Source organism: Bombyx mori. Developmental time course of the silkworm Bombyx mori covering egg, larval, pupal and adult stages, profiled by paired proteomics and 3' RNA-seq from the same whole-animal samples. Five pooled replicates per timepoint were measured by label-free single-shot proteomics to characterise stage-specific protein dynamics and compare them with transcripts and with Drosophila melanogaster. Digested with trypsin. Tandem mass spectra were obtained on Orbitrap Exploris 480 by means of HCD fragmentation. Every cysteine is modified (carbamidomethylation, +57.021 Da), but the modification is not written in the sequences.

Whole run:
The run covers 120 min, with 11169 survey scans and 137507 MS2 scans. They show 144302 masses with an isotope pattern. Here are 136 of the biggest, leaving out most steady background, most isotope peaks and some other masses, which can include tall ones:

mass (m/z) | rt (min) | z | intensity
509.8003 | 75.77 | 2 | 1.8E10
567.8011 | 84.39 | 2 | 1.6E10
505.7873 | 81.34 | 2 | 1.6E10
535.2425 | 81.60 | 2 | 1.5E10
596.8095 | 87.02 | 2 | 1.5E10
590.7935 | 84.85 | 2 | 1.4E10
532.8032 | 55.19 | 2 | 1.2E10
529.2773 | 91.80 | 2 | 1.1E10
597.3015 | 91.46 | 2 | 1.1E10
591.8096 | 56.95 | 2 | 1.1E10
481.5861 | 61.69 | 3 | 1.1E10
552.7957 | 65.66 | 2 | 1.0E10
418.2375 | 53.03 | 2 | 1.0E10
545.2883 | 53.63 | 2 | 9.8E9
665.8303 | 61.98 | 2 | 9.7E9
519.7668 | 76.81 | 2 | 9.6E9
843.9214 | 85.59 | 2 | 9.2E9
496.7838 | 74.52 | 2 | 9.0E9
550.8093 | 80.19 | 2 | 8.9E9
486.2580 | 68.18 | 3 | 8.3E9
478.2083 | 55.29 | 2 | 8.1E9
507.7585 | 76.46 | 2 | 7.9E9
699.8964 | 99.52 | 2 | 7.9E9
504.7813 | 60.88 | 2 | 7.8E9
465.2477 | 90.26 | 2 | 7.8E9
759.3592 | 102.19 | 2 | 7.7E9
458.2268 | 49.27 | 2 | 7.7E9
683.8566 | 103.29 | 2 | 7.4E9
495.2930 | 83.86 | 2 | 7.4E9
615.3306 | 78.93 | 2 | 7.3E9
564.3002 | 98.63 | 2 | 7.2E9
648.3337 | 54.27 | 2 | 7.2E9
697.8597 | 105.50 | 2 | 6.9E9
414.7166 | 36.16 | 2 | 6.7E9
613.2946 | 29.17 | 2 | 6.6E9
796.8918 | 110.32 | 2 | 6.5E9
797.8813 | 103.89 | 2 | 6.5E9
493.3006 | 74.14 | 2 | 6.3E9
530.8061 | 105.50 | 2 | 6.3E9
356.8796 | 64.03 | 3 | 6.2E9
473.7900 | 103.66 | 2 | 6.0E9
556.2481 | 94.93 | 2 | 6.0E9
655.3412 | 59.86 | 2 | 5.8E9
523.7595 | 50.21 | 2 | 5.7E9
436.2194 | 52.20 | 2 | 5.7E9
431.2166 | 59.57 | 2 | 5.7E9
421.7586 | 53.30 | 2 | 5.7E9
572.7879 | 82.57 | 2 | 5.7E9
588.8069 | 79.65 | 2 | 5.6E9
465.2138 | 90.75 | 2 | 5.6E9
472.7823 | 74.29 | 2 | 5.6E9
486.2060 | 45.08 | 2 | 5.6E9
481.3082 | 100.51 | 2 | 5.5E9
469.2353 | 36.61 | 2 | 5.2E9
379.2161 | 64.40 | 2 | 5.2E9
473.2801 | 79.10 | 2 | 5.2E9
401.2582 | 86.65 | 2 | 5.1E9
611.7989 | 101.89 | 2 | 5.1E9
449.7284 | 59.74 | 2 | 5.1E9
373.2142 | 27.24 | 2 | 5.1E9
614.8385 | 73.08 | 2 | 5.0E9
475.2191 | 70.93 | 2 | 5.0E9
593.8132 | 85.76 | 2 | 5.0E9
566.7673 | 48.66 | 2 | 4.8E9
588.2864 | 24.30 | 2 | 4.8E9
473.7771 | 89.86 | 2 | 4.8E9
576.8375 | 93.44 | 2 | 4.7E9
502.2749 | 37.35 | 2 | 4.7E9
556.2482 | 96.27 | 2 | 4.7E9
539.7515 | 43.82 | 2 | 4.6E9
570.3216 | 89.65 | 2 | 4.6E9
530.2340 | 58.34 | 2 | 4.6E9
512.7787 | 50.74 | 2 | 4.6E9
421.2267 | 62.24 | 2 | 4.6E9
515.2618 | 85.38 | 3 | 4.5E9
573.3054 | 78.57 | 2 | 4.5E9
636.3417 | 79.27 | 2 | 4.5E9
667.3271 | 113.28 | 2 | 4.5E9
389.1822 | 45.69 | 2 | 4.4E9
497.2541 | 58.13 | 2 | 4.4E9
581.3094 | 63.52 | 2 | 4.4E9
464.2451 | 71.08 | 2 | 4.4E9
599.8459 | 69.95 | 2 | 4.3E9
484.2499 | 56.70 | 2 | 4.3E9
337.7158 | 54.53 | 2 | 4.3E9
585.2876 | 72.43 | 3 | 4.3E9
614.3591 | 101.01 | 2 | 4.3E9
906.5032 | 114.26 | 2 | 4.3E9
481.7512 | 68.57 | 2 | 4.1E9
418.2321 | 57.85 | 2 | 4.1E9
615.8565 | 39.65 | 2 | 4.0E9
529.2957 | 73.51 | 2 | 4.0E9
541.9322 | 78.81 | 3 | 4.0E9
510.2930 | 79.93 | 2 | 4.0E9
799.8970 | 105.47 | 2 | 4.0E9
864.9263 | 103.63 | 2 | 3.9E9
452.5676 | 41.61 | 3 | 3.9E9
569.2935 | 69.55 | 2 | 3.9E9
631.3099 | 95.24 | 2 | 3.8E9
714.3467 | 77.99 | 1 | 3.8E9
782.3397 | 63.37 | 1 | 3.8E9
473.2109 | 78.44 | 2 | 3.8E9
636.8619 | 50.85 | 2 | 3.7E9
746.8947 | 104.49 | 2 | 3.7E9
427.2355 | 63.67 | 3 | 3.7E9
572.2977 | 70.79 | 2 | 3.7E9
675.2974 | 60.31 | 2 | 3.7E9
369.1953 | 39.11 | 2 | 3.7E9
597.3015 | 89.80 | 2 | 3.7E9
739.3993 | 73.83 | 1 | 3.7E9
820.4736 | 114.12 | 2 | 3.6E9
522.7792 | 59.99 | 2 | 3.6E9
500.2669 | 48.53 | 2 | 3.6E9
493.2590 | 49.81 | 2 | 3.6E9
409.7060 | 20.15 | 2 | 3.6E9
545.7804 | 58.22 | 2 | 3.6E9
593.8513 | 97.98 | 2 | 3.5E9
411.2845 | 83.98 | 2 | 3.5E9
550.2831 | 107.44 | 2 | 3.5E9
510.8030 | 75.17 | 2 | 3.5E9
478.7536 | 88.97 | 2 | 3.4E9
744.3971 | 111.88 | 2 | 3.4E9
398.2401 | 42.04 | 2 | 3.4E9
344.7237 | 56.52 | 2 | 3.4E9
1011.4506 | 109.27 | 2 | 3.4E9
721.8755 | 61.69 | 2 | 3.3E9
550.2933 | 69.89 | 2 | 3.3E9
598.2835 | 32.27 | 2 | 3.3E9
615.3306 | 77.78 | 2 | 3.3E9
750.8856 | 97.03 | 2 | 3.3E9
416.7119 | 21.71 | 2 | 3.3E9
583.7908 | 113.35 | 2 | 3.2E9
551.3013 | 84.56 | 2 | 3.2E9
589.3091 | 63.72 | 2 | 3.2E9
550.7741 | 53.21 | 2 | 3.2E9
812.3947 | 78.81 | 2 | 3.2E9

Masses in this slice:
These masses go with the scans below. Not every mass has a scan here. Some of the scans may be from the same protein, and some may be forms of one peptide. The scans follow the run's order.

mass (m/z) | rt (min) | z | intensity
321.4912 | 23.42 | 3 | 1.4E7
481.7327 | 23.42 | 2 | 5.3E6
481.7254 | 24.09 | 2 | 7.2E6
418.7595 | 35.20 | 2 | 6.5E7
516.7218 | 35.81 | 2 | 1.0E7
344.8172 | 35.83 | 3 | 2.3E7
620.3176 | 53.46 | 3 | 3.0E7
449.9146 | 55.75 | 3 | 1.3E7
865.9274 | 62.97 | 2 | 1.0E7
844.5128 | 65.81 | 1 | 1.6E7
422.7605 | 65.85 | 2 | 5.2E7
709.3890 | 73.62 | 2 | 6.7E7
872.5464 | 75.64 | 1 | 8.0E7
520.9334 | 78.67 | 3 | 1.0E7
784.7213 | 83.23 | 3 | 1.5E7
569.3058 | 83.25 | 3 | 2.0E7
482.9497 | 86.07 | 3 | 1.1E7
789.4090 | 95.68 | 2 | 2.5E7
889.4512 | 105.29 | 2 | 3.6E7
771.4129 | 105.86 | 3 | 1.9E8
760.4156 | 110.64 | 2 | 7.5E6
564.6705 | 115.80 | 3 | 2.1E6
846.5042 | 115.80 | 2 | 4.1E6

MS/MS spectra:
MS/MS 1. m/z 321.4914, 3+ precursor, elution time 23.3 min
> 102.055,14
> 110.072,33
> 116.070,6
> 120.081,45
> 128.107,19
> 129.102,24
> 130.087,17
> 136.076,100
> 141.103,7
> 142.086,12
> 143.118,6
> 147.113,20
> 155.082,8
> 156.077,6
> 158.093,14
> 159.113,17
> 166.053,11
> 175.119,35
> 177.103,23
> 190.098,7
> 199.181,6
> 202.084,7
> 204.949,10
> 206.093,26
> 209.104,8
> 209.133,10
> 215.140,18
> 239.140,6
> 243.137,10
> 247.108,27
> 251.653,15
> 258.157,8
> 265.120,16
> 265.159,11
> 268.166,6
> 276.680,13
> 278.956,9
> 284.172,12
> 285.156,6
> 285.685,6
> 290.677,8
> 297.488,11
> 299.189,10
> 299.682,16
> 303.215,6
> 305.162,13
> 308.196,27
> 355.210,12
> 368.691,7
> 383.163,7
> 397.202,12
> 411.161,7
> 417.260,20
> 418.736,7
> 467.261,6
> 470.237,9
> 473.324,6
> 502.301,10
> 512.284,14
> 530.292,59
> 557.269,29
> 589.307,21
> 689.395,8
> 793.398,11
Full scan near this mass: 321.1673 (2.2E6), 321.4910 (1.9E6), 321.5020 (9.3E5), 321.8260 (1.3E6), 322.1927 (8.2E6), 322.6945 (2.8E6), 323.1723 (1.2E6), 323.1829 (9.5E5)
Ranking:
  LEYSDAHK [0.99]
Source protein: PCI domain-containing protein (101746211, A0A8R2AR52)
Annotated peaks: {"immonium E": 102.06, "immonium H": 110.07, "y1-H2O": 129.10, "y1-NH3": 130.09, "immonium Y": 136.08, "y1": 147.11, "a2": 215.14, "b2": 243.14, "y2": 284.17, "y3": 355.21, "internal-SDAH": 411.16, "y4": 470.24, "y5": 557.27}

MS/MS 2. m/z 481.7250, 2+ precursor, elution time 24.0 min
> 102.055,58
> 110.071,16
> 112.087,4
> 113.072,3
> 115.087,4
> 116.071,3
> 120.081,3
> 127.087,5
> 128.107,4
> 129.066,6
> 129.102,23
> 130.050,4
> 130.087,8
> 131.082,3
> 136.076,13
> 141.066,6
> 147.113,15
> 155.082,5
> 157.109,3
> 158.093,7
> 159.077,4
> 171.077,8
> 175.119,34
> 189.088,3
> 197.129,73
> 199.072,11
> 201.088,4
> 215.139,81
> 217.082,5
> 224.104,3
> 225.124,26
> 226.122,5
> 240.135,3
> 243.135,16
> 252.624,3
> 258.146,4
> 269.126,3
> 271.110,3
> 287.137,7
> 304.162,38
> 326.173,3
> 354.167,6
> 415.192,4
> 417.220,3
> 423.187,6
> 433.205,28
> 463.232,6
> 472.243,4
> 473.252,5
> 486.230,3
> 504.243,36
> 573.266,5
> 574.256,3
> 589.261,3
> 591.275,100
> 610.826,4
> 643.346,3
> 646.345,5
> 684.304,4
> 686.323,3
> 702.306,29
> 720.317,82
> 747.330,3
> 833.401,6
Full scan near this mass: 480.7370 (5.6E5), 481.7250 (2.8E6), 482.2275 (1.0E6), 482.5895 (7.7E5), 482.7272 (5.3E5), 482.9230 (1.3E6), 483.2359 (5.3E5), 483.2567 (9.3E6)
Ranking:
  ELESAEER [0.99]
Source protein: PCI domain-containing protein (101746211, A0A8R2AR52)
Annotated peaks: {"a1": 102.06, "immonium R-NH3": 112.09, "internal-SA-CO": 131.08, "internal-SA-H2O": 141.07, "y1-H2O": 157.11, "y1-NH3": 158.09, "internal-SA": 159.08, "y1": 175.12, "internal-ES-CO": 189.09, "internal-ES-H2O": 199.07, "internal-AE": 201.09, "a2": 215.14, "internal-ES": 217.08, "b2-H2O": 225.12, "b2": 243.14, "y4(2+)": 252.62, "y2-NH3": 287.14, "y2": 304.16, "b3-H2O": 354.17, "y3-H2O": 415.19, "y3": 433.21, "y4-H2O": 486.23, "y4": 504.24, "y5-H2O": 573.27, "y5": 591.28, "y6-H2O": 702.31, "y6": 720.32, "y7": 833.40}

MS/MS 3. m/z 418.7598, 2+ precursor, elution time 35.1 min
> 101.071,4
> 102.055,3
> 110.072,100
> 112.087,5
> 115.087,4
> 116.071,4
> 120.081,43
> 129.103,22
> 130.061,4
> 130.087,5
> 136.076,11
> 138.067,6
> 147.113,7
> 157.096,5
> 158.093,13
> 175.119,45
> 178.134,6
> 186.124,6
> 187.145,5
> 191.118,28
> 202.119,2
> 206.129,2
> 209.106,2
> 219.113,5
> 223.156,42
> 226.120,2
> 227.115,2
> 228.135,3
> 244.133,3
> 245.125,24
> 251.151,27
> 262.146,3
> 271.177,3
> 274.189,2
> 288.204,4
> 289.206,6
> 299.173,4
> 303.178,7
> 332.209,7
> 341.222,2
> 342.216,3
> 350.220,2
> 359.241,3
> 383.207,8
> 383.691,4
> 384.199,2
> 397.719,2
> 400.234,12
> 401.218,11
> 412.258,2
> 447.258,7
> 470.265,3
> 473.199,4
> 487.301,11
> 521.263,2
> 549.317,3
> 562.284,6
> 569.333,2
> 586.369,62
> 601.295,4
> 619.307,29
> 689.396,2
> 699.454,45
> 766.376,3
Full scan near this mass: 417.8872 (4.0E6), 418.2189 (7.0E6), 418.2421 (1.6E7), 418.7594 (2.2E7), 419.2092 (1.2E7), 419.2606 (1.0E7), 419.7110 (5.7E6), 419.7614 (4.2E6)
Ranking:
  HLVQALR [0.99]
Source protein: PCI domain-containing protein (101746211, A0A8R2AR52)
Annotated peaks: {"immonium Q": 101.07, "immonium H": 110.07, "immonium R-NH3": 112.09, "y1-NH3": 158.09, "y1": 175.12, "a2": 223.16, "internal-VQ": 228.14, "b2": 251.15, "y2-NH3": 271.18, "y2": 288.20, "internal-VQA": 299.17, "b3-H2O": 332.21, "internal-LVQ": 341.22, "y3-NH3": 342.22, "b3": 350.22, "y3": 359.24, "internal-LVQA": 412.26, "y4": 487.30, "b5": 549.32, "y5": 586.37, "y6": 699.45}

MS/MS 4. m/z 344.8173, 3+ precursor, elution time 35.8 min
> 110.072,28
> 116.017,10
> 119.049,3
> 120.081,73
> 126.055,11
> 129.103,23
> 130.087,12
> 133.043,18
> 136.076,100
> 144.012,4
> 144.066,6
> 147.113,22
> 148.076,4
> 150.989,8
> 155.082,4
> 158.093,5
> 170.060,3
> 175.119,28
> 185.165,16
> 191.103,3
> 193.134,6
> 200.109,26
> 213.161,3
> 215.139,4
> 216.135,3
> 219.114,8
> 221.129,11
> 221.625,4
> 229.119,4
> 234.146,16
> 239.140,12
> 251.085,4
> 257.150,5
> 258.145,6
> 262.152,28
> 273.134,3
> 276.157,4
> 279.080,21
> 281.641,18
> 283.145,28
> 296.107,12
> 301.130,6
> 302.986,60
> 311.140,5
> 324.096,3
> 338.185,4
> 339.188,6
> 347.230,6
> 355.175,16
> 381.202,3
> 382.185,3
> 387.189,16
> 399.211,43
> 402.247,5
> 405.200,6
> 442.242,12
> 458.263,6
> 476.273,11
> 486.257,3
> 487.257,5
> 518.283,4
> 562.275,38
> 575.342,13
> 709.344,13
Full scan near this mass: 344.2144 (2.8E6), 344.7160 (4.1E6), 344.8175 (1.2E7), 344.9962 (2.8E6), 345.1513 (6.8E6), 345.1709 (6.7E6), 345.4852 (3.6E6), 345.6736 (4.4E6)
Ranking:
  CYFYHSR [0.99]
Source protein: PCI domain-containing protein (101746211, A0A8R2AR52)
Annotated peaks: {"immonium H": 110.07, "immonium F": 120.08, "a1": 133.04, "immonium Y": 136.08, "y1-NH3": 158.09, "y1": 175.12, "y3-H2O(2+)": 191.10, "y3(2+)": 200.11, "y2": 262.15, "internal-YH-CO": 273.13, "y4(2+)": 281.64, "internal-YF-CO": 283.15, "a2": 296.11, "internal-YH": 301.13, "internal-YF": 311.14, "y5(2+)": 355.18, "y3-H2O": 381.20, "y3-NH3": 382.19, "y3": 399.21, "y4": 562.28, "y5": 709.34}

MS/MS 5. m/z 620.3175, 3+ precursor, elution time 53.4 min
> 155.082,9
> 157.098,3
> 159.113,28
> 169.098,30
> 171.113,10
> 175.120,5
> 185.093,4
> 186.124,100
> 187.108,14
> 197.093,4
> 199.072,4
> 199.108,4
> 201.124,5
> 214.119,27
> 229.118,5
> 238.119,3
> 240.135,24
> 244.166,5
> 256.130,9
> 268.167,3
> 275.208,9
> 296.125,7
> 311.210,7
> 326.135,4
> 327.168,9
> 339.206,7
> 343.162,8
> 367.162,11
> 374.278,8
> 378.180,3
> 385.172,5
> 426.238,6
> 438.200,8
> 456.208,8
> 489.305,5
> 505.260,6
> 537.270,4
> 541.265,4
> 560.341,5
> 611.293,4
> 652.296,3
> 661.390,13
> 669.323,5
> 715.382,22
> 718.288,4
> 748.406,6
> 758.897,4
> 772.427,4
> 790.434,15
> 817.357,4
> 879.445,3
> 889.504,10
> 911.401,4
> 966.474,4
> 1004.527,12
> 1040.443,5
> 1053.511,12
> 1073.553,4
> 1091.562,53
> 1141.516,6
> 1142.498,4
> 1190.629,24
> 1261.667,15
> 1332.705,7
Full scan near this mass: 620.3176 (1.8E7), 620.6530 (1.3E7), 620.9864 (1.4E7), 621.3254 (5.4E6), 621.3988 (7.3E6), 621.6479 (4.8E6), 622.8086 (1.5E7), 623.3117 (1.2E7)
Ranking:
  NVESPAAVSDVETADVKK [0.99]
Source protein: PCI domain-containing protein (101746211, A0A8R2AR52)
Annotated peaks: {"internal-SP-CO": 157.10, "internal-PA": 169.10, "internal-AV": 171.11, "internal-SP": 185.09, "a2": 186.12, "b2-NH3": 197.09, "internal-VE-CO": 201.12, "b2": 214.12, "internal-VE": 229.12, "internal-SPA-H2O": 238.12, "internal-PAA": 240.14, "internal-SPA": 256.13, "y2": 275.21, "b3-NH3": 326.14, "internal-SPAA": 327.17, "internal-PAAV": 339.21, "b3": 343.16, "y3": 374.28, "internal-ESPA": 385.17, "internal-PAAVS": 426.24, "y4": 489.31, "internal-PAAVSD": 541.27, "y5": 560.34, "b7-NH3": 652.30, "y6": 661.39, "b7": 669.32, "y14(2+)": 715.38, "y15(2+)": 758.90, "y7-H2O": 772.43, "y7": 790.43, "y8": 889.50, "y9": 1004.53, "y10-H2O": 1073.55, "y10": 1091.56, "y11": 1190.63, "y12": 1261.67, "y13": 1332.71}
Another precursor seems to contribute: SVSSMCIVQTK, 2+, precursor 620.31. Ions: b2 187.11, y6 748.41, y7 879.45, y8 966.47, y9 1053.51

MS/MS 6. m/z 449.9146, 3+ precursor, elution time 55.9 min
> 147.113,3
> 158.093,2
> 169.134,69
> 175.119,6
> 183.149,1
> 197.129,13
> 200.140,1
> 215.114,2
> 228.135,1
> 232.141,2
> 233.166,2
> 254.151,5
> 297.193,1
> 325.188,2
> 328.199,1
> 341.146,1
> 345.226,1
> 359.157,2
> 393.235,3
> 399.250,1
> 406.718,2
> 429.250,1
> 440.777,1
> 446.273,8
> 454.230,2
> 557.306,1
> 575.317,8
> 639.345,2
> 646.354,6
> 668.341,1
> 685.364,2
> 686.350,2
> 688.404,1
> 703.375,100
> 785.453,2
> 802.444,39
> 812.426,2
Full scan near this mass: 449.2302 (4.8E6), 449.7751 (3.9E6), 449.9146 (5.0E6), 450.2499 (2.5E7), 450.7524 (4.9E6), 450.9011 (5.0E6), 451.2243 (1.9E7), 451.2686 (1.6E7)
Ranking: unknown

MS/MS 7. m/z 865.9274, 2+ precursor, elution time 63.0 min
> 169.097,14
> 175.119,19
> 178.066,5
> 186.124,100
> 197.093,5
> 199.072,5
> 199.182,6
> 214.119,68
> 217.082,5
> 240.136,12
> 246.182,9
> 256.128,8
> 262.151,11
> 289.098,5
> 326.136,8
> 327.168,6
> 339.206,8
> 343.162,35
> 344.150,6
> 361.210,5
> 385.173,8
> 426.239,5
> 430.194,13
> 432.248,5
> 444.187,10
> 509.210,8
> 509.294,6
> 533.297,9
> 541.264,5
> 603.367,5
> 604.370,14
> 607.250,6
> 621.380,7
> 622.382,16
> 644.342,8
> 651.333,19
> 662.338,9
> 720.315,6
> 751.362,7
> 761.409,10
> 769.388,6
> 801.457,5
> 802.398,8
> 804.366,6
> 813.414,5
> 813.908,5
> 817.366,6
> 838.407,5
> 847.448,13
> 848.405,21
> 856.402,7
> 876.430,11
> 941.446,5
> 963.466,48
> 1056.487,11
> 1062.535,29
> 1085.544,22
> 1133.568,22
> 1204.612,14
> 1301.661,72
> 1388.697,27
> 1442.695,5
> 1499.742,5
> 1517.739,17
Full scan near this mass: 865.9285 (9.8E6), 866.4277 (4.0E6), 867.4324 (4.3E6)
Compared with scan 5, the neutral mass is about 128.09 Da lighter. The peaks in common include scan 5's b2 and b3. Shifted by that mass: scan 5's y3 to 246.18 (y2 here), y4 to 361.21 (y3 here), y5 to 432.25 (y4 here), y6 to 533.30 (y5 here), y7 to 662.34 (y6 here).
Ranking:
  NVESPAAVSDVETADVK [0.99]
Source protein: PCI domain-containing protein (101746211, A0A8R2AR52)
Annotated peaks: {"internal-PA": 169.10, "a2": 186.12, "b2-NH3": 197.09, "internal-ES-H2O": 199.07, "b2": 214.12, "internal-ES": 217.08, "internal-PAA": 240.14, "y2": 246.18, "internal-SPA": 256.13, "b3-NH3": 326.14, "internal-SPAA": 327.17, "internal-PAAV": 339.21, "b3": 343.16, "y3": 361.21, "internal-ESPA": 385.17, "internal-PAAVS": 426.24, "b4": 430.19, "y4": 432.25, "y5": 533.30, "internal-PAAVSD": 541.26, "y13(2+)": 651.33, "y6": 662.34, "b8-NH3": 751.36, "y7": 761.41, "y8": 876.43, "y9": 963.47, "y10": 1062.54, "y11": 1133.57, "y12": 1204.61, "y13": 1301.66, "y14": 1388.70, "y15-H2O": 1499.74, "y15": 1517.74}

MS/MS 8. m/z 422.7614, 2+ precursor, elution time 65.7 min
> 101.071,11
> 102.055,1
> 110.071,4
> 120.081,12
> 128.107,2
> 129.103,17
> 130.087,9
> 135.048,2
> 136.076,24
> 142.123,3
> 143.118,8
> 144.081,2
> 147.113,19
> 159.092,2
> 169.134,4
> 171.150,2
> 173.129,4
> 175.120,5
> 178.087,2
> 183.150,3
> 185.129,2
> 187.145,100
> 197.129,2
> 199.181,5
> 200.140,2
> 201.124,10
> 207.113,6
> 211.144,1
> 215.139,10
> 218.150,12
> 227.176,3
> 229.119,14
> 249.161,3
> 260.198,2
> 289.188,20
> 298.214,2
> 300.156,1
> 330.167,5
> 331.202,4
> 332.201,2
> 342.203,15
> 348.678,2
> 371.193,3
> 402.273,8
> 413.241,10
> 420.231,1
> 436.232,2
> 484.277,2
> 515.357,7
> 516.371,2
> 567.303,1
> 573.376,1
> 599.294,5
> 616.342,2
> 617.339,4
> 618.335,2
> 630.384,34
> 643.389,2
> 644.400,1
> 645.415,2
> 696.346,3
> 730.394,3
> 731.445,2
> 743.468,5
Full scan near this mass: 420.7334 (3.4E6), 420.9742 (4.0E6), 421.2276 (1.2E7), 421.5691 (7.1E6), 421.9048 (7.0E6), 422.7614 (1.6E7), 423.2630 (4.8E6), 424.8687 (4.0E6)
Ranking:
  TLDLIAAK [0.99]
Source protein: PCI domain-containing protein (101746211, A0A8R2AR52)
Annotated peaks: {"y1-H2O": 129.10, "y1-NH3": 130.09, "y1": 147.11, "internal-IA": 185.13, "a2": 187.15, "b2-H2O": 197.13, "internal-LI-CO": 199.18, "y2-H2O": 200.14, "y2-NH3": 201.12, "b2": 215.14, "y2": 218.15, "internal-LI": 227.18, "internal-LD": 229.12, "y3": 289.19, "internal-LIA": 298.21, "b3": 330.17, "internal-LDL": 342.20, "y4": 402.27, "internal-DLIA": 413.24, "y5": 515.36, "y6": 630.38, "y7": 743.47}

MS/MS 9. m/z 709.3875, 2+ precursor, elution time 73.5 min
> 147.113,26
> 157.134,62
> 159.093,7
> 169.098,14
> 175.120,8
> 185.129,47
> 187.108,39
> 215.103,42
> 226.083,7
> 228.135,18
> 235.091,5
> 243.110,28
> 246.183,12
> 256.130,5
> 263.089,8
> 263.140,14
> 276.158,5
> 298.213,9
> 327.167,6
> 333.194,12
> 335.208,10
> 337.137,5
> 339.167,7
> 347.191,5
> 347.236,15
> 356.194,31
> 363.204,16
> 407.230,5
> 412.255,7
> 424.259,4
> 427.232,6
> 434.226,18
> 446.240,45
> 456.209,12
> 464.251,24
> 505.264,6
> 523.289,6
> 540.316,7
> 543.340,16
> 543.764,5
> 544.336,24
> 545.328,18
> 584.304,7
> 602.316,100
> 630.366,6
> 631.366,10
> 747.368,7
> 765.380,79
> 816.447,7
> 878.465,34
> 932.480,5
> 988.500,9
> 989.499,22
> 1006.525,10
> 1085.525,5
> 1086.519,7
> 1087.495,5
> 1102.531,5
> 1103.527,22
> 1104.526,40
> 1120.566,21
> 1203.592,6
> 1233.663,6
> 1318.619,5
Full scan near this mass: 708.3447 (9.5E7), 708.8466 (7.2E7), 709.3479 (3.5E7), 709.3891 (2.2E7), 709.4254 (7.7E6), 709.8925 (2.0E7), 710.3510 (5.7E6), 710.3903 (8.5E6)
Ranking:
  AIINQIYPASAEK [0.99]
Source protein: PCI domain-containing protein (101746211, A0A8R2AR52)
Annotated peaks: {"y1": 147.11, "a2": 157.13, "internal-PA": 169.10, "b2": 185.13, "internal-IN": 228.14, "internal-NQ": 243.11, "internal-PAS": 256.13, "y2": 276.16, "b3": 298.21, "internal-PASA": 327.17, "y3": 347.19, "internal-INQ": 356.19, "b4": 412.26, "y4": 434.23, "internal-PASAE": 456.21, "y5": 505.26, "b5-NH3": 523.29, "b5": 540.32, "y6-H2O": 584.30, "y6": 602.32, "y7-H2O": 747.37, "y7": 765.38, "y8": 878.47, "y9-NH3": 989.50, "y9": 1006.53, "y10": 1120.57}

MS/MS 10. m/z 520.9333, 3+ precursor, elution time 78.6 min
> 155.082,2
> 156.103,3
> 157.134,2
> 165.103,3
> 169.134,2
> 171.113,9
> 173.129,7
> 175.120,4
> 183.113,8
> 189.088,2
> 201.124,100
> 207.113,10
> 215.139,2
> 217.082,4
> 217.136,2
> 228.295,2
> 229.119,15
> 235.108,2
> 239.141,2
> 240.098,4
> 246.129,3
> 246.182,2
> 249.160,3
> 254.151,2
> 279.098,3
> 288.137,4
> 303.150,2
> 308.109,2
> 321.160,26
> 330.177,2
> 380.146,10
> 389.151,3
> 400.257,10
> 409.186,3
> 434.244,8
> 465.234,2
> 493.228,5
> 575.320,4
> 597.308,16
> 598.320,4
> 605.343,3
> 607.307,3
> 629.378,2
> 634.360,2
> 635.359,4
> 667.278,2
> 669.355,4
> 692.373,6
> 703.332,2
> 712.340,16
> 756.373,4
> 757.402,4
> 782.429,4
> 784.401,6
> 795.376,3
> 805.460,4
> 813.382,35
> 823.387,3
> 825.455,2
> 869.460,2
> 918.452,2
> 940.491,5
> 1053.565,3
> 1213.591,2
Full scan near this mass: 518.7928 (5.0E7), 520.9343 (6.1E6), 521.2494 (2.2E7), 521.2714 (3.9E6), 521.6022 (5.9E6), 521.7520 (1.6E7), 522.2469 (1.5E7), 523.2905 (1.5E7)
Ranking:
  ISFCLDLHNQSVK [0.99]
Source protein: PCI domain-containing protein (101746211, A0A8R2AR52)
Annotated peaks: {"a2": 173.13, "b2-H2O": 183.11, "b2": 201.12, "y2": 246.18, "b3-H2O": 330.18, "internal-CLD": 389.15, "y5": 575.32, "y10(2+)": 607.31, "y7": 825.46, "y8": 940.49, "y9": 1053.57, "y10": 1213.59}

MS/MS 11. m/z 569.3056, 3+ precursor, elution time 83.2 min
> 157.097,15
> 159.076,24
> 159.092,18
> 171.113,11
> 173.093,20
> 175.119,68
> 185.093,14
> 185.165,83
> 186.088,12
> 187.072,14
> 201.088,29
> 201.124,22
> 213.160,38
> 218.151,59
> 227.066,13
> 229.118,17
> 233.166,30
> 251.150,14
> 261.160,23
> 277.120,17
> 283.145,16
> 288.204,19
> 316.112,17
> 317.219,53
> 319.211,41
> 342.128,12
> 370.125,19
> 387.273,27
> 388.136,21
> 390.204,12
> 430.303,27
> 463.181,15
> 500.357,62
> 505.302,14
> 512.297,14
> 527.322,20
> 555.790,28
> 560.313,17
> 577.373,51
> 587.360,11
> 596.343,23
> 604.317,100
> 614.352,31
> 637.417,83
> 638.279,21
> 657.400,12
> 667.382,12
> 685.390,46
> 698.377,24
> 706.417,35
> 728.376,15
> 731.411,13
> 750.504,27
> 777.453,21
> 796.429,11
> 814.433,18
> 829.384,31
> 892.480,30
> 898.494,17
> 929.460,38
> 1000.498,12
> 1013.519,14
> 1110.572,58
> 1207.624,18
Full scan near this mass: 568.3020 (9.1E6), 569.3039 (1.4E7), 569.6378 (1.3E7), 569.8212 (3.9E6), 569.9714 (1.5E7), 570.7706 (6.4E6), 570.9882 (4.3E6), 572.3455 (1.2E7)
Ranking:
  KLGLDSAEDAEFIVAK [0.99]
Source protein: PCI domain-containing protein (101746211, A0A8R2AR52)
Annotated peaks: {"y2-NH3": 201.12, "y2": 218.15, "internal-AED": 316.11, "y3": 317.22, "internal-EFI": 390.20, "y4": 430.30, "internal-DAEF": 463.18, "b5": 527.32, "y5": 577.37, "b6-H2O": 596.34, "b6": 614.35, "b7-H2O": 667.38, "b7": 685.39, "y6": 706.42, "y7": 777.45, "b8-H2O": 796.43, "b8": 814.43, "y8": 892.48, "b9": 929.46, "b10": 1000.50}

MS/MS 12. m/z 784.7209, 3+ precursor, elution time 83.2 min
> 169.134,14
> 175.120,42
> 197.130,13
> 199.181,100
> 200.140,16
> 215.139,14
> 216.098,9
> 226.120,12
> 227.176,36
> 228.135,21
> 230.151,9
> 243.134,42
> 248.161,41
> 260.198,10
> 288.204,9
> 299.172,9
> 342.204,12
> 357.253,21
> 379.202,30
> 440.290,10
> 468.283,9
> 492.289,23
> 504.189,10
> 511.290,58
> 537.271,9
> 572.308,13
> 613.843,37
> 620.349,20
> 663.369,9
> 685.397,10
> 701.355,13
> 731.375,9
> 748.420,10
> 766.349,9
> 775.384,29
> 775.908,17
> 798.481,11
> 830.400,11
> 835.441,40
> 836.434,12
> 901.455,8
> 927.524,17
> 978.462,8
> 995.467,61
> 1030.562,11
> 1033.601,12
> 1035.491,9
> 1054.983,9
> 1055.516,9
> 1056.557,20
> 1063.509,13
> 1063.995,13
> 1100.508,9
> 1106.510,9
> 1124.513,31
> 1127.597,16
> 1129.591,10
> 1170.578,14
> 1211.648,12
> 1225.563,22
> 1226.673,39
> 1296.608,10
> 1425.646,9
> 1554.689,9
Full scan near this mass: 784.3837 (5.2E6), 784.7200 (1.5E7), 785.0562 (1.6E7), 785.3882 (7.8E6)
Ranking:
  LLDTNKLEEATECSQQLMTK [0.99]
Source protein: PCI domain-containing protein (101746211, A0A8R2AR52)
Annotated peaks: {"a2": 199.18, "internal-LE-CO": 215.14, "internal-TN": 216.10, "b2": 227.18, "y2-H2O": 230.15, "internal-LE": 243.13, "y2": 248.16, "b3": 342.20, "y3": 379.20, "y4": 492.29, "internal-CSQQ": 504.19, "y5": 620.35, "b6": 685.40, "y6-NH3": 731.38, "y6": 748.42, "b7": 798.48, "y7": 835.44, "b8": 927.52, "b17-H2O(2+)": 978.46, "y8": 995.47, "y18-NH3(2+)": 1054.98, "b9": 1056.56, "y18(2+)": 1063.51, "y9-H2O": 1106.51, "y9": 1124.51, "b10": 1127.60, "b11-NH3": 1211.65, "y10": 1225.56, "y11": 1296.61, "y12": 1425.65, "y13": 1554.69}

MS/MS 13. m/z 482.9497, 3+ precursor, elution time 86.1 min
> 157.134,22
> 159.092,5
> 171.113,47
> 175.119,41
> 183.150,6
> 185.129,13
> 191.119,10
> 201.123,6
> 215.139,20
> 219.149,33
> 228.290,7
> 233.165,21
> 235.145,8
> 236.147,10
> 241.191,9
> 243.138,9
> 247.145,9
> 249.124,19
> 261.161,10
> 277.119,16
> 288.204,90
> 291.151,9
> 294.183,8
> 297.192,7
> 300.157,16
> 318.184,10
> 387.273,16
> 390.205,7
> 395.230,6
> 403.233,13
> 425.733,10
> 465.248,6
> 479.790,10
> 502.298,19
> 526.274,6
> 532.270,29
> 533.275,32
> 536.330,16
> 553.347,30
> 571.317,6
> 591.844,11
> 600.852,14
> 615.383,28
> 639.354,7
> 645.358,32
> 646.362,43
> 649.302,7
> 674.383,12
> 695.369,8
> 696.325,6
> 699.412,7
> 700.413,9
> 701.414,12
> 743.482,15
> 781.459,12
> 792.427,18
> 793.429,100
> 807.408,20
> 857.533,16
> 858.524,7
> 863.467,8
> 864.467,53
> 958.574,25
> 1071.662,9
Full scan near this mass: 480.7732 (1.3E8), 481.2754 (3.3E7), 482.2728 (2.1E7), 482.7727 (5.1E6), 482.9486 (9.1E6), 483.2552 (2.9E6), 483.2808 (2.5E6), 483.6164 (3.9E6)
Ranking:
  VFELTNKLDVIR [0.99]
Source protein: PCI domain-containing protein (101746211, A0A8R2AR52)
Annotated peaks: {"y1": 175.12, "a2": 219.15, "y4-NH3(2+)": 243.14, "b2": 247.15, "y2": 288.20, "y3": 387.27, "internal-FEL": 390.21, "y8(2+)": 479.79, "y4": 502.30, "y9(2+)": 536.33, "b10-H2O(2+)": 571.32, "y10-H2O(2+)": 591.84, "y10(2+)": 600.85, "y5": 615.38, "y11(2+)": 674.38, "y6": 743.48, "y8": 958.57, "y9": 1071.66}

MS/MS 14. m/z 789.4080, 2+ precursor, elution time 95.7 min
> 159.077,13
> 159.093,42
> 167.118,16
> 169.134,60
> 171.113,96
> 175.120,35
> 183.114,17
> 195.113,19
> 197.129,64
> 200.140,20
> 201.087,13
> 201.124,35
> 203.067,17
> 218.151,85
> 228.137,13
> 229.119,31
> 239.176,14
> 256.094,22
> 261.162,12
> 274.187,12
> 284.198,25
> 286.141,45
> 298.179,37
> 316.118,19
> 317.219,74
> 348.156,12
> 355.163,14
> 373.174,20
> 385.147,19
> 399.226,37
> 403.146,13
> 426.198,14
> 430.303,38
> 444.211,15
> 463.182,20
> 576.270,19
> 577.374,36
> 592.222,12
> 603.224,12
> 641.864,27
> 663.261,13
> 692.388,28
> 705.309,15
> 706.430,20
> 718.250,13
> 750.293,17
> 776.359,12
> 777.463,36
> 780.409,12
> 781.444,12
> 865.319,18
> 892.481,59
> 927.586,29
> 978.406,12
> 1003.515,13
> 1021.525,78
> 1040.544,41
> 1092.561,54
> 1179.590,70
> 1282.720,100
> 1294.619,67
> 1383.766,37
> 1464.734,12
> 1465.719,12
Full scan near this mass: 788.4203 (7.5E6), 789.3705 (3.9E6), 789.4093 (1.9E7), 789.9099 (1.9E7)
Relative to scan 11, the neutral mass is about 128.09 Da lighter. Recurring here: that scan's y2, y3, y4, y5 and y8. Moved by the same mass: that scan's b5 to 399.23 (b4 here).
Ranking:
  LGLDSAEDAEFIVAK [0.99]
Source protein: PCI domain-containing protein (101746211, A0A8R2AR52)
Annotated peaks: {"internal-SA": 159.08, "b2": 171.11, "y2-H2O": 200.14, "internal-AE": 201.09, "y2-NH3": 201.12, "internal-DS": 203.07, "y2": 218.15, "internal-LD": 229.12, "internal-FI": 261.16, "b3": 284.20, "internal-GLD": 286.14, "internal-AED": 316.12, "y3": 317.22, "internal-AEF": 348.16, "internal-GLDS": 373.17, "b4": 399.23, "internal-DSAE": 403.15, "y4": 430.30, "internal-DAEF": 463.18, "y5": 577.37, "precursor-H2O(2+)": 780.41, "y8": 892.48, "y9-H2O": 1003.52, "y9": 1021.53, "y10": 1092.56, "y11": 1179.59, "y12": 1294.62, "y14": 1464.73}

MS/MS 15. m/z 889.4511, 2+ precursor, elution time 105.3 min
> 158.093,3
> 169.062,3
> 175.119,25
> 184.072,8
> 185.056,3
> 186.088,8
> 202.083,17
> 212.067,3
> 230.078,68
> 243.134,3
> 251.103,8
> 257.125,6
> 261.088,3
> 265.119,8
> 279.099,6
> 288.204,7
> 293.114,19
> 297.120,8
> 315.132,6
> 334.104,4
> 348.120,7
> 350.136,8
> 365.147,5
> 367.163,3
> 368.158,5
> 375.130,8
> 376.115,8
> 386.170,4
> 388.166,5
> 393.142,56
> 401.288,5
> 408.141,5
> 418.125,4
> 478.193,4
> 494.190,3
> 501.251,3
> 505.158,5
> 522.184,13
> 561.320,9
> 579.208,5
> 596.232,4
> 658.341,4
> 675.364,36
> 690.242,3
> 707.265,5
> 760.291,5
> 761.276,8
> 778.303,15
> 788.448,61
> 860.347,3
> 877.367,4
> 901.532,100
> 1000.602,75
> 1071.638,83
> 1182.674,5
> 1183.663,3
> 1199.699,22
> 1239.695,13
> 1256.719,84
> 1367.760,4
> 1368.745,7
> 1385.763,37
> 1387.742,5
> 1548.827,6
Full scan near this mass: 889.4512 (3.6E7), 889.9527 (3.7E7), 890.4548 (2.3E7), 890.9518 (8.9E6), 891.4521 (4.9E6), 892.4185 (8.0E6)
Ranking:
  NDYEGQAVIINCLLR [0.99]
Source protein: PCI domain-containing protein (101746211, A0A8R2AR52)
Annotated peaks: {"y1-NH3": 158.09, "y1": 175.12, "internal-GQ": 186.09, "a2": 202.08, "b2-H2O": 212.07, "b2": 230.08, "internal-DY-CO": 251.10, "internal-GQA": 257.13, "internal-YE-CO": 265.12, "internal-DY": 279.10, "y2": 288.20, "internal-YE": 293.11, "internal-EGQ-H2O": 297.12, "internal-EGQ": 315.13, "internal-YEG": 350.14, "a3": 365.15, "b3-H2O": 375.13, "b3-NH3": 376.12, "internal-EGQA": 386.17, "internal-INC": 388.17, "b3": 393.14, "y3": 401.29, "internal-DYE": 408.14, "internal-YEGQ": 478.19, "a4": 494.19, "internal-IINC": 501.25, "b4-NH3": 505.16, "b4": 522.18, "y4": 561.32, "b5": 579.21, "y5-NH3": 658.34, "y5": 675.36, "b6-NH3": 690.24, "b6": 707.27, "b7-H2O": 760.29, "b7-NH3": 761.28, "b7": 778.30, "y6": 788.45, "b8-NH3": 860.35, "b8": 877.37, "y7": 901.53, "y8": 1000.60, "y9": 1071.64, "y10-NH3": 1182.67, "y10": 1199.70, "y11-NH3": 1239.70, "y11": 1256.72, "y12-H2O": 1367.76, "y12-NH3": 1368.75, "y12": 1385.76, "y13": 1548.83}

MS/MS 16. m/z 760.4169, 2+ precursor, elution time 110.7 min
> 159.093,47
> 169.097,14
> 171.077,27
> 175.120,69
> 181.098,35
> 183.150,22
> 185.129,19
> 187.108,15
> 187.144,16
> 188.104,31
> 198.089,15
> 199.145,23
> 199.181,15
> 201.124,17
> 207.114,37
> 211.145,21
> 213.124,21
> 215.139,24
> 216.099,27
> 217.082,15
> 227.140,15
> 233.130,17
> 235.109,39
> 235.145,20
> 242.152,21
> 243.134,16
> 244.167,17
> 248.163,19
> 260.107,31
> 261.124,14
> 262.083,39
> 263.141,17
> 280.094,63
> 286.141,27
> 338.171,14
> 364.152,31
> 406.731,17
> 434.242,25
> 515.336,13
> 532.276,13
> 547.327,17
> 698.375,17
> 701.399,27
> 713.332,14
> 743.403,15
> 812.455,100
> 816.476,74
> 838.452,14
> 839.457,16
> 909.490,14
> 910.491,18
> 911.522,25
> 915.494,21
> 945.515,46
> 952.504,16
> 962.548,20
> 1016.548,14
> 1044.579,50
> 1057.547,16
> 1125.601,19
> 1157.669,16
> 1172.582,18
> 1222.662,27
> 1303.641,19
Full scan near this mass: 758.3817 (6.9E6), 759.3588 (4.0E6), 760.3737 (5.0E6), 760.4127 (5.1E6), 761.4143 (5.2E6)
Ranking:
  (+42.01)-ALAPYFQLTQAVR [0.35]
Source protein: PCI domain-containing protein (101746211, A0A8R2AR52), if the peptide is right
Annotated peaks: {"y1": 175.12, "a2": 199.15, "b2": 227.14, "y8-NH3": 945.52, "y8": 962.55, "y9": 1125.60, "y10": 1222.66}

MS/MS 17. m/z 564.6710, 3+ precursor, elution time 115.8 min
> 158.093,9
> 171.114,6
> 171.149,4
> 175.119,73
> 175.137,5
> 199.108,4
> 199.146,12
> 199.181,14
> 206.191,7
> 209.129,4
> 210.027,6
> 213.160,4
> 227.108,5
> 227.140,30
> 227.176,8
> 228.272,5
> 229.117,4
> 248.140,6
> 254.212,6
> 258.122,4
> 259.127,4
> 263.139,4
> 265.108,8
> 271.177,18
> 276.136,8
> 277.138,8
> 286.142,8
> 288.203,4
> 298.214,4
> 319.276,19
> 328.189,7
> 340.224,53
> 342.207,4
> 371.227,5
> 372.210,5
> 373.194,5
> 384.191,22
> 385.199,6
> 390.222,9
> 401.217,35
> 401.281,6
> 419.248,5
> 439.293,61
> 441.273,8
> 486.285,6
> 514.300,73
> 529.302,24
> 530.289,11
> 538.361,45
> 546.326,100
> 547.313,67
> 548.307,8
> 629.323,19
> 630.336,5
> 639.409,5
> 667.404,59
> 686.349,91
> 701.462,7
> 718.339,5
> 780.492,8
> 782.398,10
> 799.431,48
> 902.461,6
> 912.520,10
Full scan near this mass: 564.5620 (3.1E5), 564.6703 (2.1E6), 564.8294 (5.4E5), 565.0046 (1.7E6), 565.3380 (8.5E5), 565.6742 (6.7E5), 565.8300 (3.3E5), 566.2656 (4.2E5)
Ranking:
  (+42.01)-LAIVVELLLGDIPER [0.90]
Source protein: PCI domain-containing protein (101746211, A0A8R2AR52)
Annotated peaks: {"y1-NH3": 158.09, "internal-LG": 171.11, "y1": 175.12, "a2": 199.15, "internal-LL-CO": 199.18, "b2-H2O": 209.13, "internal-IV": 213.16, "b2": 227.14, "internal-LL": 227.18, "internal-VE": 229.12, "internal-LGD": 286.14, "internal-VVE": 328.19, "b3": 340.22, "y3-NH3": 384.19, "y3": 401.22, "b4": 439.29, "internal-IVVE": 441.27, "y4": 514.30, "b5": 538.36, "y5": 629.32, "a6": 639.41, "b6": 667.40, "y6": 686.35, "b7": 780.49, "y7": 799.43, "y8": 912.52}

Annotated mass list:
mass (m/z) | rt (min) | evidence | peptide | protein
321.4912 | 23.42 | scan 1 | LEYSDAHK | PCI domain-containing protein (A0A8R2AR52)
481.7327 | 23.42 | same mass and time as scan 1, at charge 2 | LEYSDAHK | PCI domain-containing protein (A0A8R2AR52)
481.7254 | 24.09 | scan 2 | ELESAEER | PCI domain-containing protein (A0A8R2AR52)
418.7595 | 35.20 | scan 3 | HLVQALR | PCI domain-containing protein (A0A8R2AR52)
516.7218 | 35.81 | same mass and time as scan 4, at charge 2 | CYFYHSR | PCI domain-containing protein (A0A8R2AR52)
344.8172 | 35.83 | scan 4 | CYFYHSR | PCI domain-containing protein (A0A8R2AR52)
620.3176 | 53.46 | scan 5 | NVESPAAVSDVETADVKK | PCI domain-containing protein (A0A8R2AR52)
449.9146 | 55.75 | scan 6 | not assigned | -
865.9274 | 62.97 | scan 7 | NVESPAAVSDVETADVK | PCI domain-containing protein (A0A8R2AR52)
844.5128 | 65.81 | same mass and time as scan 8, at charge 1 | TLDLIAAK | PCI domain-containing protein (A0A8R2AR52)
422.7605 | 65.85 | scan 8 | TLDLIAAK | PCI domain-containing protein (A0A8R2AR52)
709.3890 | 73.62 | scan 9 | AIINQIYPASAEK | PCI domain-containing protein (A0A8R2AR52)
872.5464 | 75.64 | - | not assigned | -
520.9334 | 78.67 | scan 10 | ISFCLDLHNQSVK | PCI domain-containing protein (A0A8R2AR52)
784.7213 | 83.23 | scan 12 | LLDTNKLEEATECSQQLMTK | PCI domain-containing protein (A0A8R2AR52)
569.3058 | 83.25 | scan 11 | KLGLDSAEDAEFIVAK | PCI domain-containing protein (A0A8R2AR52)
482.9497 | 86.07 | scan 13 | VFELTNKLDVIR | PCI domain-containing protein (A0A8R2AR52)
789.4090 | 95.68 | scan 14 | LGLDSAEDAEFIVAK | PCI domain-containing protein (A0A8R2AR52)
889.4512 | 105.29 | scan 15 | NDYEGQAVIINCLLR | PCI domain-containing protein (A0A8R2AR52)
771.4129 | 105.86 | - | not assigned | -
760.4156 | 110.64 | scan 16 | (+42.01)-ALAPYFQLTQAVR (only a guess) | PCI domain-containing protein (A0A8R2AR52), if the peptide is right
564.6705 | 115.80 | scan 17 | (+42.01)-LAIVVELLLGDIPER | PCI domain-containing protein (A0A8R2AR52)
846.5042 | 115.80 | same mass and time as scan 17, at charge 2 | (+42.01)-LAIVVELLLGDIPER | PCI domain-containing protein (A0A8R2AR52)

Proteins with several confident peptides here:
- Scans 1, 2, 3, 4, 5, 7, 8, 9, 10, 11, 12, 13, 14, 15 and 17: 15 peptides of PCI domain-containing protein (101746211, A0A8R2AR52). These scans cover residues 11-28, 78-90, 135-154, 162-188, 202-216, 260-274, 291-305, 385-400, 440-452 and 464-471 of its 494 residues. Scan 16 may belong here too.